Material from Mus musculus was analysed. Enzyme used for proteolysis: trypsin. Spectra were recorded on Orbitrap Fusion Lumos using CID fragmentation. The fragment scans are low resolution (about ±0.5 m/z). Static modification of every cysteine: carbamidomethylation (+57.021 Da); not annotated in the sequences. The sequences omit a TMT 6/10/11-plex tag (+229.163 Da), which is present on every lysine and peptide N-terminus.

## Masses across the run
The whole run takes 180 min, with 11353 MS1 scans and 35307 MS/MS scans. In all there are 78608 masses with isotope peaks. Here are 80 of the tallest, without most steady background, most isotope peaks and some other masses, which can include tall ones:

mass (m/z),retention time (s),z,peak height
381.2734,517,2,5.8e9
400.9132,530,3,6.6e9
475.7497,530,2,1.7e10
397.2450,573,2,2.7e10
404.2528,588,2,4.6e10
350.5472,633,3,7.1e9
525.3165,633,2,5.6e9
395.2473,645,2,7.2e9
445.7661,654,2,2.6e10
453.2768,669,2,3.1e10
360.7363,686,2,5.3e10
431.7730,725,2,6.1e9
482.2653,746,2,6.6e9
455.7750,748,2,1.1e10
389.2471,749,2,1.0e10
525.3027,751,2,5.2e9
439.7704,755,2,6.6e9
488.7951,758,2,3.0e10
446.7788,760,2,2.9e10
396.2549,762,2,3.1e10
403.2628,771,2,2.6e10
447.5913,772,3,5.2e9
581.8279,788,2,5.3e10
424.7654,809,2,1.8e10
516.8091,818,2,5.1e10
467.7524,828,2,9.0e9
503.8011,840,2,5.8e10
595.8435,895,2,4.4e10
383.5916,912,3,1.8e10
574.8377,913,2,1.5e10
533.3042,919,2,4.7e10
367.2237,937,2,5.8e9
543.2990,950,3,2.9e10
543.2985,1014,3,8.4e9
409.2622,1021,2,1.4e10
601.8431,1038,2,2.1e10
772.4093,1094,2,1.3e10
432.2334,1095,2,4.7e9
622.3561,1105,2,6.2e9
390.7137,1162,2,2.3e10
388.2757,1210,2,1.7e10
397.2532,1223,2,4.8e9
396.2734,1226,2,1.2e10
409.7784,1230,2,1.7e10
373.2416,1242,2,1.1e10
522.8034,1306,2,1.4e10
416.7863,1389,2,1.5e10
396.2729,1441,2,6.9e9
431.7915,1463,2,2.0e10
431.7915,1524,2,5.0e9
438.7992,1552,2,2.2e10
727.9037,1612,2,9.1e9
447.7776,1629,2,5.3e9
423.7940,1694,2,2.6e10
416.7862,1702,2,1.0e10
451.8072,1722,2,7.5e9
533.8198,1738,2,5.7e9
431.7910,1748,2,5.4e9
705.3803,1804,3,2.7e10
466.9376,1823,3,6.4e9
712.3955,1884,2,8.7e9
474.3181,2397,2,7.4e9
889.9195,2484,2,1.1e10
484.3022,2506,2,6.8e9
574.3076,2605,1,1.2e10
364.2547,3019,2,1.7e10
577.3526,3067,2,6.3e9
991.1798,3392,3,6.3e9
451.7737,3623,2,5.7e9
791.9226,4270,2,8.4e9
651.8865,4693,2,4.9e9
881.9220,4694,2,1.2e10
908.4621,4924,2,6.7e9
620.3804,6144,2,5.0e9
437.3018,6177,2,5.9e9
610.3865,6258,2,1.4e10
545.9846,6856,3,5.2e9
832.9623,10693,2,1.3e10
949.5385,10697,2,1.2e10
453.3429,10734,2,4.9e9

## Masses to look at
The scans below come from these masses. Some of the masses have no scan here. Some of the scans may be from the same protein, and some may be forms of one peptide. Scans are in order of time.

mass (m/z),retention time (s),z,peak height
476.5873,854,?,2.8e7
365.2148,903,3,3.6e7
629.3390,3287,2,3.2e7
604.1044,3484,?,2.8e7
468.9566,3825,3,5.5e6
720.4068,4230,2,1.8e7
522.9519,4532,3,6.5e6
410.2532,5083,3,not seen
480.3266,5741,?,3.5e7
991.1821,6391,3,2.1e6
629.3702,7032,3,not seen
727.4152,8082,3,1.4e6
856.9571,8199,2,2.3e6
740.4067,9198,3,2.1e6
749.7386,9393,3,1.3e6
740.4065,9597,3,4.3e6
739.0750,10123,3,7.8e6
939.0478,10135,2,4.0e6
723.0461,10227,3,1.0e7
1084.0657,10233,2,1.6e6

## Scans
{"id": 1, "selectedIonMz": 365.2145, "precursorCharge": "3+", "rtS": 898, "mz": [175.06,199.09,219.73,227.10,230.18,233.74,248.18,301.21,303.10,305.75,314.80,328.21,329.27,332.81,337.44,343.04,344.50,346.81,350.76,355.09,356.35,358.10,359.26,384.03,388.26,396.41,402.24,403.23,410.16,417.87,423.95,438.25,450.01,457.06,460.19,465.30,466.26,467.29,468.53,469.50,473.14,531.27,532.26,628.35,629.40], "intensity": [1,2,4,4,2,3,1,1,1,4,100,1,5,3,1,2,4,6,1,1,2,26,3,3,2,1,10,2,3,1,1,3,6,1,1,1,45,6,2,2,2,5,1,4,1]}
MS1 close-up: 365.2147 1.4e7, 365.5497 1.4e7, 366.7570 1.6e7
Peak identities:
* 402.24 = y3 +VQR
* 531.27 = y4 +E
* 628.35 = y5 +P
* 314.80 = y5²⁺
* 329.27 = b1 +V
* 466.26 = b2 +H
* 233.74 = b2²⁺
* 346.81 = b4²⁺ +PE
* 438.25 = a2
* 403.23 = y3+i
* 467.29 = b2+i
* 532.26 = y4+i
* 629.40 = y5+i
Sequences that fit:
1. VHPEVQR (0.98)
Source protein: Rho guanine nucleotide exchange factor 12 (Arhgef12, Q8R4H2)

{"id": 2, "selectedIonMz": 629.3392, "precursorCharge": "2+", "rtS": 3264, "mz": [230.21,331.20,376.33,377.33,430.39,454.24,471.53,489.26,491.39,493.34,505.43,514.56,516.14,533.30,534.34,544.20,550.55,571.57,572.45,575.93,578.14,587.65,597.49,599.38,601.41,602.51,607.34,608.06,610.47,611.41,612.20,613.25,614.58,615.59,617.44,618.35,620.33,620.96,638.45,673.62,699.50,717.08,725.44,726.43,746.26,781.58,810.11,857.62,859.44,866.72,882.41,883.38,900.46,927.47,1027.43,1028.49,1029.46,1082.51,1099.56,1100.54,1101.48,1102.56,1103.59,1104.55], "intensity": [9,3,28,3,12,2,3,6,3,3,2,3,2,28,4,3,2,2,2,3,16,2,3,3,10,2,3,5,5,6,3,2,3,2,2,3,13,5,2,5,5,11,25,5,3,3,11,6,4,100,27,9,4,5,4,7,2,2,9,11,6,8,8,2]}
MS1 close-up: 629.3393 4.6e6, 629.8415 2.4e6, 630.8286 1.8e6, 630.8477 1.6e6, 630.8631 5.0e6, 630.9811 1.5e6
Peak identities:
* 376.33 = y1 +K
* 491.39 = y2 +D
* 638.45 = y3 +F
* 725.44 = y4 +S
* 927.47 = y6 +SD
* 331.20 = b1 +T
* 533.30 = b3 +SD
* 882.41 = b6 +SFD
* 377.33 = y1+i
* 534.34 = b3+i
* 726.43 = y4+i
* 883.38 = b6+i
Sequences that fit:
1. TSDSFDK (0.98)
Source protein: Protein-L-isoaspartate O-methyltransferase domain-containing protein 2 (Pcmtd2, Q8BHD8)

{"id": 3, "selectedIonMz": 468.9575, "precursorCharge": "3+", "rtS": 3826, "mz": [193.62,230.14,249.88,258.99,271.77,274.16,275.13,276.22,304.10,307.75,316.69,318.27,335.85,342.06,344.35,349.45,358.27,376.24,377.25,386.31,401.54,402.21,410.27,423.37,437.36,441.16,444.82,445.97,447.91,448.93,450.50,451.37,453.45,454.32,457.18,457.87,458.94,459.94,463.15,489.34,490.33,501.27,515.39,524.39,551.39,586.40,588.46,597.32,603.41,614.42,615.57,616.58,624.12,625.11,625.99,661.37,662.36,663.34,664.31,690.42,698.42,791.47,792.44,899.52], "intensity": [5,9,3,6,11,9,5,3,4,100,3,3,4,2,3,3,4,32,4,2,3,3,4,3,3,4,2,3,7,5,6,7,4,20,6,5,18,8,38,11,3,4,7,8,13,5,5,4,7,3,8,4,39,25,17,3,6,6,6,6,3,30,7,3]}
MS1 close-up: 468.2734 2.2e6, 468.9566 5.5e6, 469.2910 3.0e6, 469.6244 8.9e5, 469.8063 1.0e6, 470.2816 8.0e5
Peak identities:
* 376.24 = y1 +K
* 489.34 = y2 +L
* 603.41 = y3 +N
* 690.42 = y4 +S
* 791.47 = y5 +T
* 386.31 = b1 +R
* 614.42 = b3 +LD
* 307.75 = b3²⁺
* 458.94 = b6²⁺ +TSN
* 463.15 = precursor-H2O³⁺
* 377.25 = y1+i
* 490.33 = y2+i
* 792.44 = y5+i
Sequences that fit:
1. RLDTSNLK (0.99)
Source protein: Rho guanine nucleotide exchange factor 12 (Arhgef12, Q8R4H2)

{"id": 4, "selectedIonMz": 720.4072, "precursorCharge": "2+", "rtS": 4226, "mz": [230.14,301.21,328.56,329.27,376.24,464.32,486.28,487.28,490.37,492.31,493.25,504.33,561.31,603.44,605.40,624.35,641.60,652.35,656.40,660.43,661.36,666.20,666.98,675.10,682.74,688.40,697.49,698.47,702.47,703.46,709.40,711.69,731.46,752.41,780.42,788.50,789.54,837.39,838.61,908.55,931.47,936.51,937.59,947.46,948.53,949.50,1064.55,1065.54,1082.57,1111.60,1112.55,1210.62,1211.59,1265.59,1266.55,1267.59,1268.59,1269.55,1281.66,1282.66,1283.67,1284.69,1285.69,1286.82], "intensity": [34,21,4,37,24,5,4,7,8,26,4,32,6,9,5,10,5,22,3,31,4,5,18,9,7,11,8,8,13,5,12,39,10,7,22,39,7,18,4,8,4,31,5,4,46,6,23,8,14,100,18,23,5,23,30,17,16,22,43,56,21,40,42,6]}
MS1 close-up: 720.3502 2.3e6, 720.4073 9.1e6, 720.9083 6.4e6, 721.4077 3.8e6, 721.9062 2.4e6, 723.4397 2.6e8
Peak identities:
* 376.24 = y1 +K
* 504.33 = y2 +Q
* 603.44 = y3 +V
* 660.43 = y4 +G
* 731.46 = y5 +A
* 788.50 = y6 +G
* 948.53 = y7 +C
* 1111.60 = y8 +Y
* 329.27 = b1 +V
* 492.31 = b2 +Y
* 652.35 = b3 +C
* 709.40 = b4 +G
* 780.42 = b5 +A
* 837.39 = b6 +G
* 936.51 = b7 +V
* 1064.55 = b8 +Q
* 486.28 = y2-H2O
* 487.28 = y2-NH3
* 931.47 = y7-NH3
* 301.21 = a1
* 464.32 = a2
* 624.35 = a3
* 752.41 = a5
* 908.55 = a7
* 711.69 = precursor-H2O²⁺
* 493.25 = b2+i
* 661.36 = y4+i
* 789.54 = y6+i
* 937.59 = b7+i
* 949.50 = y7+i
* 1065.54 = b8+i
* 1112.55 = y8+i
Sequences that fit:
1. VYCGAGVQK (0.99)
Source protein: Protein-L-isoaspartate O-methyltransferase domain-containing protein 2 (Pcmtd2, Q8BHD8)

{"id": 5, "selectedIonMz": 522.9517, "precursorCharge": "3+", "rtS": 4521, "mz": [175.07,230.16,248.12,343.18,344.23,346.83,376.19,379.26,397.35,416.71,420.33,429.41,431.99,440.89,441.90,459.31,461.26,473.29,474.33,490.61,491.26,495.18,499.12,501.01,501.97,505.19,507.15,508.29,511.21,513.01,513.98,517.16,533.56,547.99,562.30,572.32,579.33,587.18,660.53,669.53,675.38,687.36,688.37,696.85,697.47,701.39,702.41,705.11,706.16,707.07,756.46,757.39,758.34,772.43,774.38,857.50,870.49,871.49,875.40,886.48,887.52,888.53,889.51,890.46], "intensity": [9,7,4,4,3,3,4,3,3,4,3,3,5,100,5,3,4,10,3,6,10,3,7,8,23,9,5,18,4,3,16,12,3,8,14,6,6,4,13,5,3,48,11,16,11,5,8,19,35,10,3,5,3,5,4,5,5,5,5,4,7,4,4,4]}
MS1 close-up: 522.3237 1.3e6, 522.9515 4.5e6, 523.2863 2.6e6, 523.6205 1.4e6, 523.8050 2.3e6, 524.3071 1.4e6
Peak identities:
* 175.07 = y1 +R
* 579.33 = y4 +TFR
* 346.83 = y5²⁺ +L
* 397.35 = y6²⁺ +T
* 440.89 = y7²⁺ +S
* 547.99 = y9²⁺ +VD
* 473.29 = b2 +NE
* 572.32 = b3 +V
* 687.36 = b4 +D
* 774.38 = b5 +S
* 875.40 = b6 +T
* 696.85 = b10²⁺
* 562.30 = y4-NH3
* 517.16 = precursor-H2O³⁺
* 474.33 = b2+i
* 688.37 = b4+i
Sequences that fit:
1. NEVDSTLTFRR (0.99)
Source protein: Succinate dehydrogenase [ubiquinone] iron-sulfur subunit, mitochondrial (Sdhb, Q9CQA3)

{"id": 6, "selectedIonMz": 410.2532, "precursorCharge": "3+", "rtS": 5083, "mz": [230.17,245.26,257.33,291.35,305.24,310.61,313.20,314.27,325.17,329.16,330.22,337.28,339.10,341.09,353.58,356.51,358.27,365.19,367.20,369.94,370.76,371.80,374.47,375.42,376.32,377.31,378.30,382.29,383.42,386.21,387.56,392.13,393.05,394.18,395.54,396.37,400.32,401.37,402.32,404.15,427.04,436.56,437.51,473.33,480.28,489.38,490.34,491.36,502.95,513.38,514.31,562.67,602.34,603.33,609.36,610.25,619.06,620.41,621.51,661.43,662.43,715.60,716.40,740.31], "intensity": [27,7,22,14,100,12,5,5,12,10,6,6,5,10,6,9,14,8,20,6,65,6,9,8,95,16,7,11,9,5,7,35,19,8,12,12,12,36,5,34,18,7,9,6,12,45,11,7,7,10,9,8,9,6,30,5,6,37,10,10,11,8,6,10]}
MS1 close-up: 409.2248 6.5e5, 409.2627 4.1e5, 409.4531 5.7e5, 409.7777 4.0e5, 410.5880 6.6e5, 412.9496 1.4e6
Peak identities: no assignments
Sequences that fit: unidentified

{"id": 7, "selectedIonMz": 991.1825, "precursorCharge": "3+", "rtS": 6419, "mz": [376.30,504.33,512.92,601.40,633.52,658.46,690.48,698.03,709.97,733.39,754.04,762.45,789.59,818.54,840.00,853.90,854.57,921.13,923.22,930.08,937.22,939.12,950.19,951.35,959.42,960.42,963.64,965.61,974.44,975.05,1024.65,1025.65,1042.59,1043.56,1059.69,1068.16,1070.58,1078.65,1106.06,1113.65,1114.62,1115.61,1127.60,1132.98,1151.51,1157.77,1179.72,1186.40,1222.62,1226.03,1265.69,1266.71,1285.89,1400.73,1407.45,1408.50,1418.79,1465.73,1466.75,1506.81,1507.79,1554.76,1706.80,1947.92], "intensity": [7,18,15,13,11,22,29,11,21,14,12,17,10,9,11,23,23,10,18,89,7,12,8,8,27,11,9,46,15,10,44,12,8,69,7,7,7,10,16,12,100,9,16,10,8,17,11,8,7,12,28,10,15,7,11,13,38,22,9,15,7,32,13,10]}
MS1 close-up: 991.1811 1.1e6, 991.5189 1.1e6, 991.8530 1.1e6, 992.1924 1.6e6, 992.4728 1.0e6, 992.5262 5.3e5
Peak identities: no assignments
Sequences that fit: no confident match

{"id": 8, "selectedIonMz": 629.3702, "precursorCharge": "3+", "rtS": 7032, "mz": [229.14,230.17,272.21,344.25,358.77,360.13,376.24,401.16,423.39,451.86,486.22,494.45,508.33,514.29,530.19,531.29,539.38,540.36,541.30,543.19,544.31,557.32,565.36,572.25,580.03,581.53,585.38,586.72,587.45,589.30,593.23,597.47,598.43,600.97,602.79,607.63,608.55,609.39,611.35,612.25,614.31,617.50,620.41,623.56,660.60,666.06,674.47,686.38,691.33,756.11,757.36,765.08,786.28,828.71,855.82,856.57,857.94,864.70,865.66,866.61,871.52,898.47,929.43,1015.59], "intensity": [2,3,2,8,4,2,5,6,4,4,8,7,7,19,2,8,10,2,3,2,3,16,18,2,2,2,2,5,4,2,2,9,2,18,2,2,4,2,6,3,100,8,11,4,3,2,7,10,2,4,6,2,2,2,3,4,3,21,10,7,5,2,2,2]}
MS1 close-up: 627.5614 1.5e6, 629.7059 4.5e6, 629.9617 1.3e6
Peak identities:
* 376.24 = y1 +K
* 539.38 = y2 +Y
* 686.38 = y3 +F
* 757.36 = y4 +A
* 871.52 = y5 +N
* 587.45 = b1 +K
* 1015.59 = b5
* 508.33 = b5²⁺
* 565.36 = b6²⁺ +N
* 600.97 = b7²⁺ +A
* 674.47 = b8²⁺ +F
* 756.11 = b9²⁺ +Y
* 540.36 = y2+i
Sequences that fit:
1. KEEGLNAFYK (0.99)
Source protein: Solute carrier family 25 member 3 (Slc25a3, Q8VEM8)

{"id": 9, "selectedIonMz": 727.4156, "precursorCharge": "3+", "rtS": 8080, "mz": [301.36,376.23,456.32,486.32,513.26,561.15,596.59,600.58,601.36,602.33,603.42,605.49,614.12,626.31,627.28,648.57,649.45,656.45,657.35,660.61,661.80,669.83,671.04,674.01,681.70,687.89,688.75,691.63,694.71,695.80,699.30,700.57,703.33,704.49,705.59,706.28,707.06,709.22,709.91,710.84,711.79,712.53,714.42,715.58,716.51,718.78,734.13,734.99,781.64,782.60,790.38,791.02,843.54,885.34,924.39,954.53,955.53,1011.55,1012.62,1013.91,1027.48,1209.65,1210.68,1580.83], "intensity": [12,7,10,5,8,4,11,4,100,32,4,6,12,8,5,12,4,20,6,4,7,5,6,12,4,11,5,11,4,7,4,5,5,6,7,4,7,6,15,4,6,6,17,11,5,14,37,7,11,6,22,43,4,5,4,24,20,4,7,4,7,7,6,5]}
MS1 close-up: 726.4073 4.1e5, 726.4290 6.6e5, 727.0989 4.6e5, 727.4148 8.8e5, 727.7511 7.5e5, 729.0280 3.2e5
Peak identities:
* 376.23 = y1 +K
* 601.36 = y3 +PQ
* 301.36 = y3²⁺
* 714.42 = y4 +L
* 843.54 = y5 +E
* 614.12 = y9²⁺
* 671.04 = y10²⁺ +N
* 456.32 = b2 +LL
* 656.45 = b4 +P[Oxidation]S
* 954.53 = b7 +PSN
* 1209.65 = b10 +PSA
* 734.13 = b12²⁺ +QE
* 790.38 = b13²⁺ +L
* 661.80 = y10-H2O²⁺
* 596.59 = b10-H2O²⁺
* 781.64 = b13-H2O²⁺
* 602.33 = y3+i
* 657.35 = b4+i
* 1210.68 = b10+i
Sequences that fit:
1. LLP[Oxidation]SPSNPSAQELPQK (0.65)
2. LLPSP[Oxidation]SNPSAQELPQK (0.05)
3. something else (0.30)
The doubt is over which residue is modified.
Source protein: Adipocyte enhancer-binding protein 1 (Aebp1, Q640N1), if the peptide is right

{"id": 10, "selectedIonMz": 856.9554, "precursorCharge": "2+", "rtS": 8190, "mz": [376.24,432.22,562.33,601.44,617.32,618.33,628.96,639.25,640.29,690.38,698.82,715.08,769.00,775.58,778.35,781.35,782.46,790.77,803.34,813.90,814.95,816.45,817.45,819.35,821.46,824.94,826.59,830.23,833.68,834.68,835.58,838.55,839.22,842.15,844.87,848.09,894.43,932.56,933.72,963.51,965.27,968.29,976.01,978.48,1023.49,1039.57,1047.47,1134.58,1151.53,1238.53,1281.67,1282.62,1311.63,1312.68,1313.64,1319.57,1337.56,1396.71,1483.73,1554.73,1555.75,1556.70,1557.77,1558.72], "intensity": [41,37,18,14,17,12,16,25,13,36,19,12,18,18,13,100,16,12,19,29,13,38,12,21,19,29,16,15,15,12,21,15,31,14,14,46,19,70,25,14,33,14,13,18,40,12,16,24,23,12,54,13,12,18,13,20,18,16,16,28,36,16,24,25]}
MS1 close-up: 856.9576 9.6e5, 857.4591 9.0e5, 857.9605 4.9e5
Peak identities:
* 376.24 = y1 +K
* 562.33 = y3 +SV
* 690.38 = y4 +Q
* 819.35 = y5 +E
* 932.56 = y6 +L
* 1047.47 = y7 +D
* 1134.58 = y8 +S
* 1281.67 = y9 +F
* 1396.71 = y10 +D
* 698.82 = y10²⁺
* 432.22 = b2 +SD
* 781.35 = b5 +FSD
* 894.43 = b6 +L
* 1023.49 = b7 +E
* 1151.53 = b8 +Q
* 1238.53 = b9 +S
* 1337.56 = b10 +V
* 1319.57 = b10-H2O
* 848.09 = precursor-H2O²⁺
* 782.46 = b5+i
* 933.72 = y6+i
* 1282.62 = y9+i
Sequences that fit:
1. SDFSDLEQSVK (0.99)
Source protein: Semaphorin-4D (Sema4d, O09126)

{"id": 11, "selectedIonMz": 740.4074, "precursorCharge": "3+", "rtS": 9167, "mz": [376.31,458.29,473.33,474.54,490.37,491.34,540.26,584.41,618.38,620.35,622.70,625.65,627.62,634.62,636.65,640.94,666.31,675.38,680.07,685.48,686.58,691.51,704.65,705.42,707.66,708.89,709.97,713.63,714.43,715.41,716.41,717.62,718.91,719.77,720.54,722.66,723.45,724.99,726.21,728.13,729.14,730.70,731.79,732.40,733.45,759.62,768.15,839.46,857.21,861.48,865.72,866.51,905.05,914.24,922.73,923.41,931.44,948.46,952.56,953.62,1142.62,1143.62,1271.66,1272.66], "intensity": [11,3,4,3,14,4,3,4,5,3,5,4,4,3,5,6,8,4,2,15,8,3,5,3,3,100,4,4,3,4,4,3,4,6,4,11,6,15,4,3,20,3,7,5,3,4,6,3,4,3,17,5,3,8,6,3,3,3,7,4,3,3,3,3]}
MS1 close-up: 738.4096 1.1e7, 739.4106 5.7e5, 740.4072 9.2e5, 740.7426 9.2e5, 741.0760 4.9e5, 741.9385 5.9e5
Peak identities:
* 376.31 = y1 +K
* 490.37 = y2 +N
* 618.38 = y3 +Q
* 732.40 = y4 +N
* 861.48 = y5 +E
* 948.46 = y6 +S
* 584.41 = b3 +IIQ
* 685.48 = b4 +T
* 839.46 = b6 +PG
* 952.56 = b7 +L
* 1142.62 = b8 +W[Trp->Kynurenin]
* 1271.66 = b9 +E
* 865.72 = b13²⁺
* 473.33 = y2-NH3
* 715.41 = y4-NH3
* 931.44 = y6-NH3
* 491.34 = y2+i
* 686.58 = b4+i
* 733.45 = y4+i
* 953.62 = b7+i
* 1143.62 = b8+i
* 1272.66 = b9+i
Sequences that fit:
1. IIQTPGLW[Trp->Kynurenin]ESENQNK (0.90)
Source protein: Ras-related protein Rab-18 (Rab18, P35293)

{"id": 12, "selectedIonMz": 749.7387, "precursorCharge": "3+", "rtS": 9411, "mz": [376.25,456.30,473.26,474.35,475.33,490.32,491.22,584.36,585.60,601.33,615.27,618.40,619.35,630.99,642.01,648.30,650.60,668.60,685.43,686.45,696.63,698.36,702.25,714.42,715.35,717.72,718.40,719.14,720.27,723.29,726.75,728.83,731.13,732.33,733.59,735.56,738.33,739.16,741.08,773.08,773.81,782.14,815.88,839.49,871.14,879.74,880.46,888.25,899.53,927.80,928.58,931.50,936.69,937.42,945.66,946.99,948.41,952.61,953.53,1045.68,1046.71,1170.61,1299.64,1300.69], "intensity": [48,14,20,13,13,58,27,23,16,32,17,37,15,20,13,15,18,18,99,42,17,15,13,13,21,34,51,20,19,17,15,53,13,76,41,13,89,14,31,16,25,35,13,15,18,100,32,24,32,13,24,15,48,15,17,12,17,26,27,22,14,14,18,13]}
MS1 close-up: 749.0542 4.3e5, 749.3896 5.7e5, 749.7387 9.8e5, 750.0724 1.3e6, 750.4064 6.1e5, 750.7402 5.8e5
Relative to scan 11, this peptide measures about 27.99 Da heavier. Shared peaks include scan 11's b4, b6, b7, y1, y2, y3, y4 and y6. Moved by the same mass, divided by the ion's charge: that scan's b8 to 1170.61, b9 to 1299.64, b13²⁺ to 879.74.
Peak identities:
* 376.25 = y1 +K
* 490.32 = y2 +N
* 618.40 = y3 +Q
* 732.33 = y4 +N
* 948.41 = y6 +SE
* 648.30 = y8²⁺ +W[Dioxidation]E
* 733.59 = y10²⁺ +GL
* 782.14 = y11²⁺ +P
* 456.30 = b2 +II
* 584.36 = b3 +Q
* 685.43 = b4 +T
* 839.49 = b6 +PG
* 952.61 = b7 +L
* 1170.61 = b8 +W[Dioxidation]
* 1299.64 = b9 +E
* 650.60 = b9²⁺
* 815.88 = b12²⁺ +SEN
* 879.74 = b13²⁺ +Q
* 936.69 = b14²⁺ +N
* 473.26 = y2-NH3
* 601.33 = y3-NH3
* 714.42 = y4-H2O
* 715.35 = y4-NH3
* 619.35 = y3+i
* 686.45 = b4+i
* 1300.69 = b9+i
Sequences that fit:
1. IIQTPGLW[Dioxidation]ESENQNK (0.90)
Source protein: Ras-related protein Rab-18 (Rab18, P35293)

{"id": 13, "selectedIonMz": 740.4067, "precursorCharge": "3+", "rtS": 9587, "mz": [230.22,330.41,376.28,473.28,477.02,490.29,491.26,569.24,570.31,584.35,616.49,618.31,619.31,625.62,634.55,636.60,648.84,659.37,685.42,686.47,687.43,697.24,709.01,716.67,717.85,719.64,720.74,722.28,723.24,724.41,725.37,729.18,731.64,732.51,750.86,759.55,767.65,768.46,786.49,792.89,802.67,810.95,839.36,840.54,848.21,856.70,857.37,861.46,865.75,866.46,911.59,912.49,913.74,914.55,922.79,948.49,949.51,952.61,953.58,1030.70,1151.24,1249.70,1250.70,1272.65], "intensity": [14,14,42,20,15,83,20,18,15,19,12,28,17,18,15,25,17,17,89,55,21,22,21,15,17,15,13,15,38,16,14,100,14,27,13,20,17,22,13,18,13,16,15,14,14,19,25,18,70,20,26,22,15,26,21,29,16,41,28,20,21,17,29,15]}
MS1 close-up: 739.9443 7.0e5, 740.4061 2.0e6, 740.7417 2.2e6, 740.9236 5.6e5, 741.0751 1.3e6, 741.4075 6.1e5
Same precursor as scan 11, but 7 min later. Shared peaks include scan 11's b7, b13²⁺, y1, y2, y3, y4, y5 and y6.
Peak identities:
* 376.28 = y1 +K
* 490.29 = y2 +N
* 618.31 = y3 +Q
* 732.51 = y4 +N
* 861.46 = y5 +E
* 948.49 = y6 +S
* 634.55 = y8²⁺ +W[Trp->Kynurenin]E
* 719.64 = y10²⁺ +GL
* 584.35 = b3 +IIQ
* 685.42 = b4 +T
* 952.61 = b7 +PGL
* 477.02 = b7²⁺
* 636.60 = b9²⁺ +W[Trp->Kynurenin]E
* 865.75 = b13²⁺
* 922.79 = b14²⁺ +N
* 473.28 = y2-NH3
* 491.26 = y2+i
* 949.51 = y6+i
* 953.58 = b7+i
Sequences that fit:
1. IIQTPGLW[Trp->Kynurenin]ESENQNK (0.85)
2. something else (0.15)
Source protein: Ras-related protein Rab-18 (Rab18, P35293)

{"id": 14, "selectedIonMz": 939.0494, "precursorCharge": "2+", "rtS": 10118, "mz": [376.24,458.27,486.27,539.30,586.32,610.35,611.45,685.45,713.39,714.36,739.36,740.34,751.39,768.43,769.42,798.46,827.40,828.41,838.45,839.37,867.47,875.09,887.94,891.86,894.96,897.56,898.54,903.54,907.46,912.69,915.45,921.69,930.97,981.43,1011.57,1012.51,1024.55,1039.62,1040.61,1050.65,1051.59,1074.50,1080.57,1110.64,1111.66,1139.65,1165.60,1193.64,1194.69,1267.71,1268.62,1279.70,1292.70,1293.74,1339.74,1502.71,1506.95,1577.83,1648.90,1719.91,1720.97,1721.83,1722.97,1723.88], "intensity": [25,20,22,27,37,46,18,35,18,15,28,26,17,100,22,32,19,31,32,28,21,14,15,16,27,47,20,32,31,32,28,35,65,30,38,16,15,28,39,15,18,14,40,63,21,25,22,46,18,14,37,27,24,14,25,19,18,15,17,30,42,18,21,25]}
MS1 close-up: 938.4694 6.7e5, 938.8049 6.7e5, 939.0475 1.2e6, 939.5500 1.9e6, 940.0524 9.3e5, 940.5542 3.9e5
Peak identities:
* 376.24 = y1 +K
* 539.30 = y2 +Y
* 610.35 = y3 +A
* 739.36 = y4 +E
* 838.45 = y5 +V
* 1050.65 = y7 +LV
* 486.27 = b3 +AAN
* 713.39 = b5 +LN
* 827.40 = b6 +N
* 1039.62 = b8 +LV
* 1267.71 = b10 +VE
* 458.27 = a3
* 685.45 = a5
* 930.97 = precursor-NH3²⁺
* 611.45 = y3+i
Sequences that fit:
1. AANLNNLVVEAYK (0.99)
Source protein: Integrin beta-8 (Itgb8, Q0VBD0)

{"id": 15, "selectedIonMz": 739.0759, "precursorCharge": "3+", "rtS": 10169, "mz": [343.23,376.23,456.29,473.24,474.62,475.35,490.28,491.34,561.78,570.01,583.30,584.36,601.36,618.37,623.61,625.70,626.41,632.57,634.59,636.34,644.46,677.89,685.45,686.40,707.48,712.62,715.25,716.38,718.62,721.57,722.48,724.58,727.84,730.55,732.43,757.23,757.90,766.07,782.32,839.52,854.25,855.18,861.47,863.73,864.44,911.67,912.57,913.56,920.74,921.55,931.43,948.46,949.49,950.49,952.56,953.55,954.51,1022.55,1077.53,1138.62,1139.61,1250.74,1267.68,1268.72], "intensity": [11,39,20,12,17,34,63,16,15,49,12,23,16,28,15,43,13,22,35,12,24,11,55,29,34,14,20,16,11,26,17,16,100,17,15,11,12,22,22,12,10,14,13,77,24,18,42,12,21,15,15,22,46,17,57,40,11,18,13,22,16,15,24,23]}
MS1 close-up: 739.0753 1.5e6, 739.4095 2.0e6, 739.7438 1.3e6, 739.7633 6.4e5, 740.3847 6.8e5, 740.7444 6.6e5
Compared with scan 13, the neutral mass is about 3.99 Da lighter. Shared peaks include that scan's b4, b7, y1, y2, y3, y4, y5 and y6. Moved by the same mass, divided by the ion's charge: that scan's b9²⁺ to 634.59, b13²⁺ to 863.73, b14²⁺ to 920.74, y8²⁺ to 632.57.
Peak identities:
* 376.23 = y1 +K
* 490.28 = y2 +N
* 618.37 = y3 +Q
* 732.43 = y4 +N
* 861.47 = y5 +E
* 948.46 = y6 +S
* 1077.53 = y7 +E
* 632.57 = y8²⁺ +W
* 766.07 = y11²⁺ +PGL
* 343.23 = b1 +I
* 456.29 = b2 +I
* 584.36 = b3 +Q
* 685.45 = b4 +T
* 839.52 = b6 +PG
* 952.56 = b7 +L
* 1138.62 = b8 +W
* 570.01 = b8²⁺
* 1267.68 = b9 +E
* 634.59 = b9²⁺
* 677.89 = b10²⁺ +S
* 863.73 = b13²⁺ +ENQ
* 920.74 = b14²⁺ +N
* 473.24 = y2-NH3
* 601.36 = y3-NH3
* 931.43 = y6-NH3
* 911.67 = b14-H2O²⁺
* 491.34 = y2+i
* 686.40 = b4+i
* 953.55 = b7+i
* 1139.61 = b8+i
* 1268.72 = b9+i
Sequences that fit:
1. IIQTPGLWESENQNK (0.99)
Source protein: Ras-related protein Rab-18 (Rab18, P35293)

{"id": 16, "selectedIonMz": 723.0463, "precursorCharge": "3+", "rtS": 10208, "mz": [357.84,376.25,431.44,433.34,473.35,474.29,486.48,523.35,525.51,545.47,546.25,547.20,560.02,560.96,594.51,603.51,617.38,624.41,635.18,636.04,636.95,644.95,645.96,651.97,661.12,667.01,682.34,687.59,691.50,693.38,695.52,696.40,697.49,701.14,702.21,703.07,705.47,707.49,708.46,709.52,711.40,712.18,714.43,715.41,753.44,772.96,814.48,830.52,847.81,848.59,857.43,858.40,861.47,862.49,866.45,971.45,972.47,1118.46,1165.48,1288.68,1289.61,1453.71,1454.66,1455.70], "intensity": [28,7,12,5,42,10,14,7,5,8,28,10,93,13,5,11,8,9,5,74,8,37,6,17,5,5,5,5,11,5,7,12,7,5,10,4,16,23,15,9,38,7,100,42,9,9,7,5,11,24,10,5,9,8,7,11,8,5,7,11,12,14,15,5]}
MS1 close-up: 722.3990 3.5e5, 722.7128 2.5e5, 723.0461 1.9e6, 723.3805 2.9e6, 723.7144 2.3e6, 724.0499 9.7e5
Peak identities:
* 376.25 = y1 +K
* 473.35 = y2 +P
* 617.38 = y4 +GS
* 714.43 = y5 +P
* 357.84 = y5²⁺
* 861.47 = y6 +F
* 431.44 = y6²⁺
* 525.51 = y8²⁺ +ST
* 705.47 = y12²⁺
* 546.25 = b3 +CGV
* 857.43 = b6 +PDV
* 971.45 = b8 +GG
* 486.48 = b8²⁺
* 1118.46 = b9 +F
* 560.02 = b9²⁺
* 603.51 = b10²⁺ +S
* 1453.71 = b12 +TF
* 847.81 = b15²⁺ +PGS
* 594.51 = b10-H2O²⁺
* 1288.68 = b11-H2O
* 644.95 = b11-H2O²⁺
* 696.40 = y5-H2O or y12-H2O²⁺
* 474.29 = y2+i
* 547.20 = b3+i
* 715.41 = y5+i
* 858.40 = b6+i
* 972.47 = b8+i
* 1454.66 = b12+i
Sequences that fit:
1. CGVPDVGGFSTFPGSPK (0.99)
Source protein: Stromelysin-1 (Mmp3, P28862) (or a close relative)

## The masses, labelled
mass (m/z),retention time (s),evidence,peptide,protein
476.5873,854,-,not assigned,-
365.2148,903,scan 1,VHPEVQR,Arhgef12
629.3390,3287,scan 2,TSDSFDK,Pcmtd2
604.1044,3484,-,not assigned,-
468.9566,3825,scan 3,RLDTSNLK,Arhgef12
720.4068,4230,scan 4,VYCGAGVQK,Pcmtd2
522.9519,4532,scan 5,NEVDSTLTFRR,Sdhb
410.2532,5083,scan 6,not assigned,-
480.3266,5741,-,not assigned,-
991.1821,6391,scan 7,not assigned,-
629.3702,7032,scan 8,KEEGLNAFYK,Slc25a3
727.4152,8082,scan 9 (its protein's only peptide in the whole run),LLP[Oxidation]SPSNPSAQELPQK (uncertain),"Aebp1, if the peptide is right (rests on one peptide)"
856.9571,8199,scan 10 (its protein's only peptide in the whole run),SDFSDLEQSVK,Sema4d (rests on one peptide)
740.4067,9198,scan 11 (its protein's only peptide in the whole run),IIQTPGLW[Trp->Kynurenin]ESENQNK,Rab18 (rests on one peptide)
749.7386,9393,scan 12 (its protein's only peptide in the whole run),IIQTPGLW[Dioxidation]ESENQNK,Rab18 (rests on one peptide)
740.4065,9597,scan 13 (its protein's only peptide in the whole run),IIQTPGLW[Trp->Kynurenin]ESENQNK,Rab18 (rests on one peptide)
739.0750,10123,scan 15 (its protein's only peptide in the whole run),IIQTPGLWESENQNK,Rab18 (rests on one peptide)
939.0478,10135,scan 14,AANLNNLVVEAYK,Itgb8
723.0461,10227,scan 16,CGVPDVGGFSTFPGSPK,Mmp3 (or a close relative)
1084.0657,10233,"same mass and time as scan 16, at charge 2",CGVPDVGGFSTFPGSPK,Mmp3 (or a close relative)

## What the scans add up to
- Scans 1 and 3: 2 peptides of Rho guanine nucleotide exchange factor 12 (Arhgef12, Q8R4H2). These scans cover residues 472-478 and 993-1000 of its 1543 residues.
- Scans 2 and 4: 2 peptides of Protein-L-isoaspartate O-methyltransferase domain-containing protein 2 (Pcmtd2, Q8BHD8). These scans cover residues 131-137 and 163-171 of its 359 residues.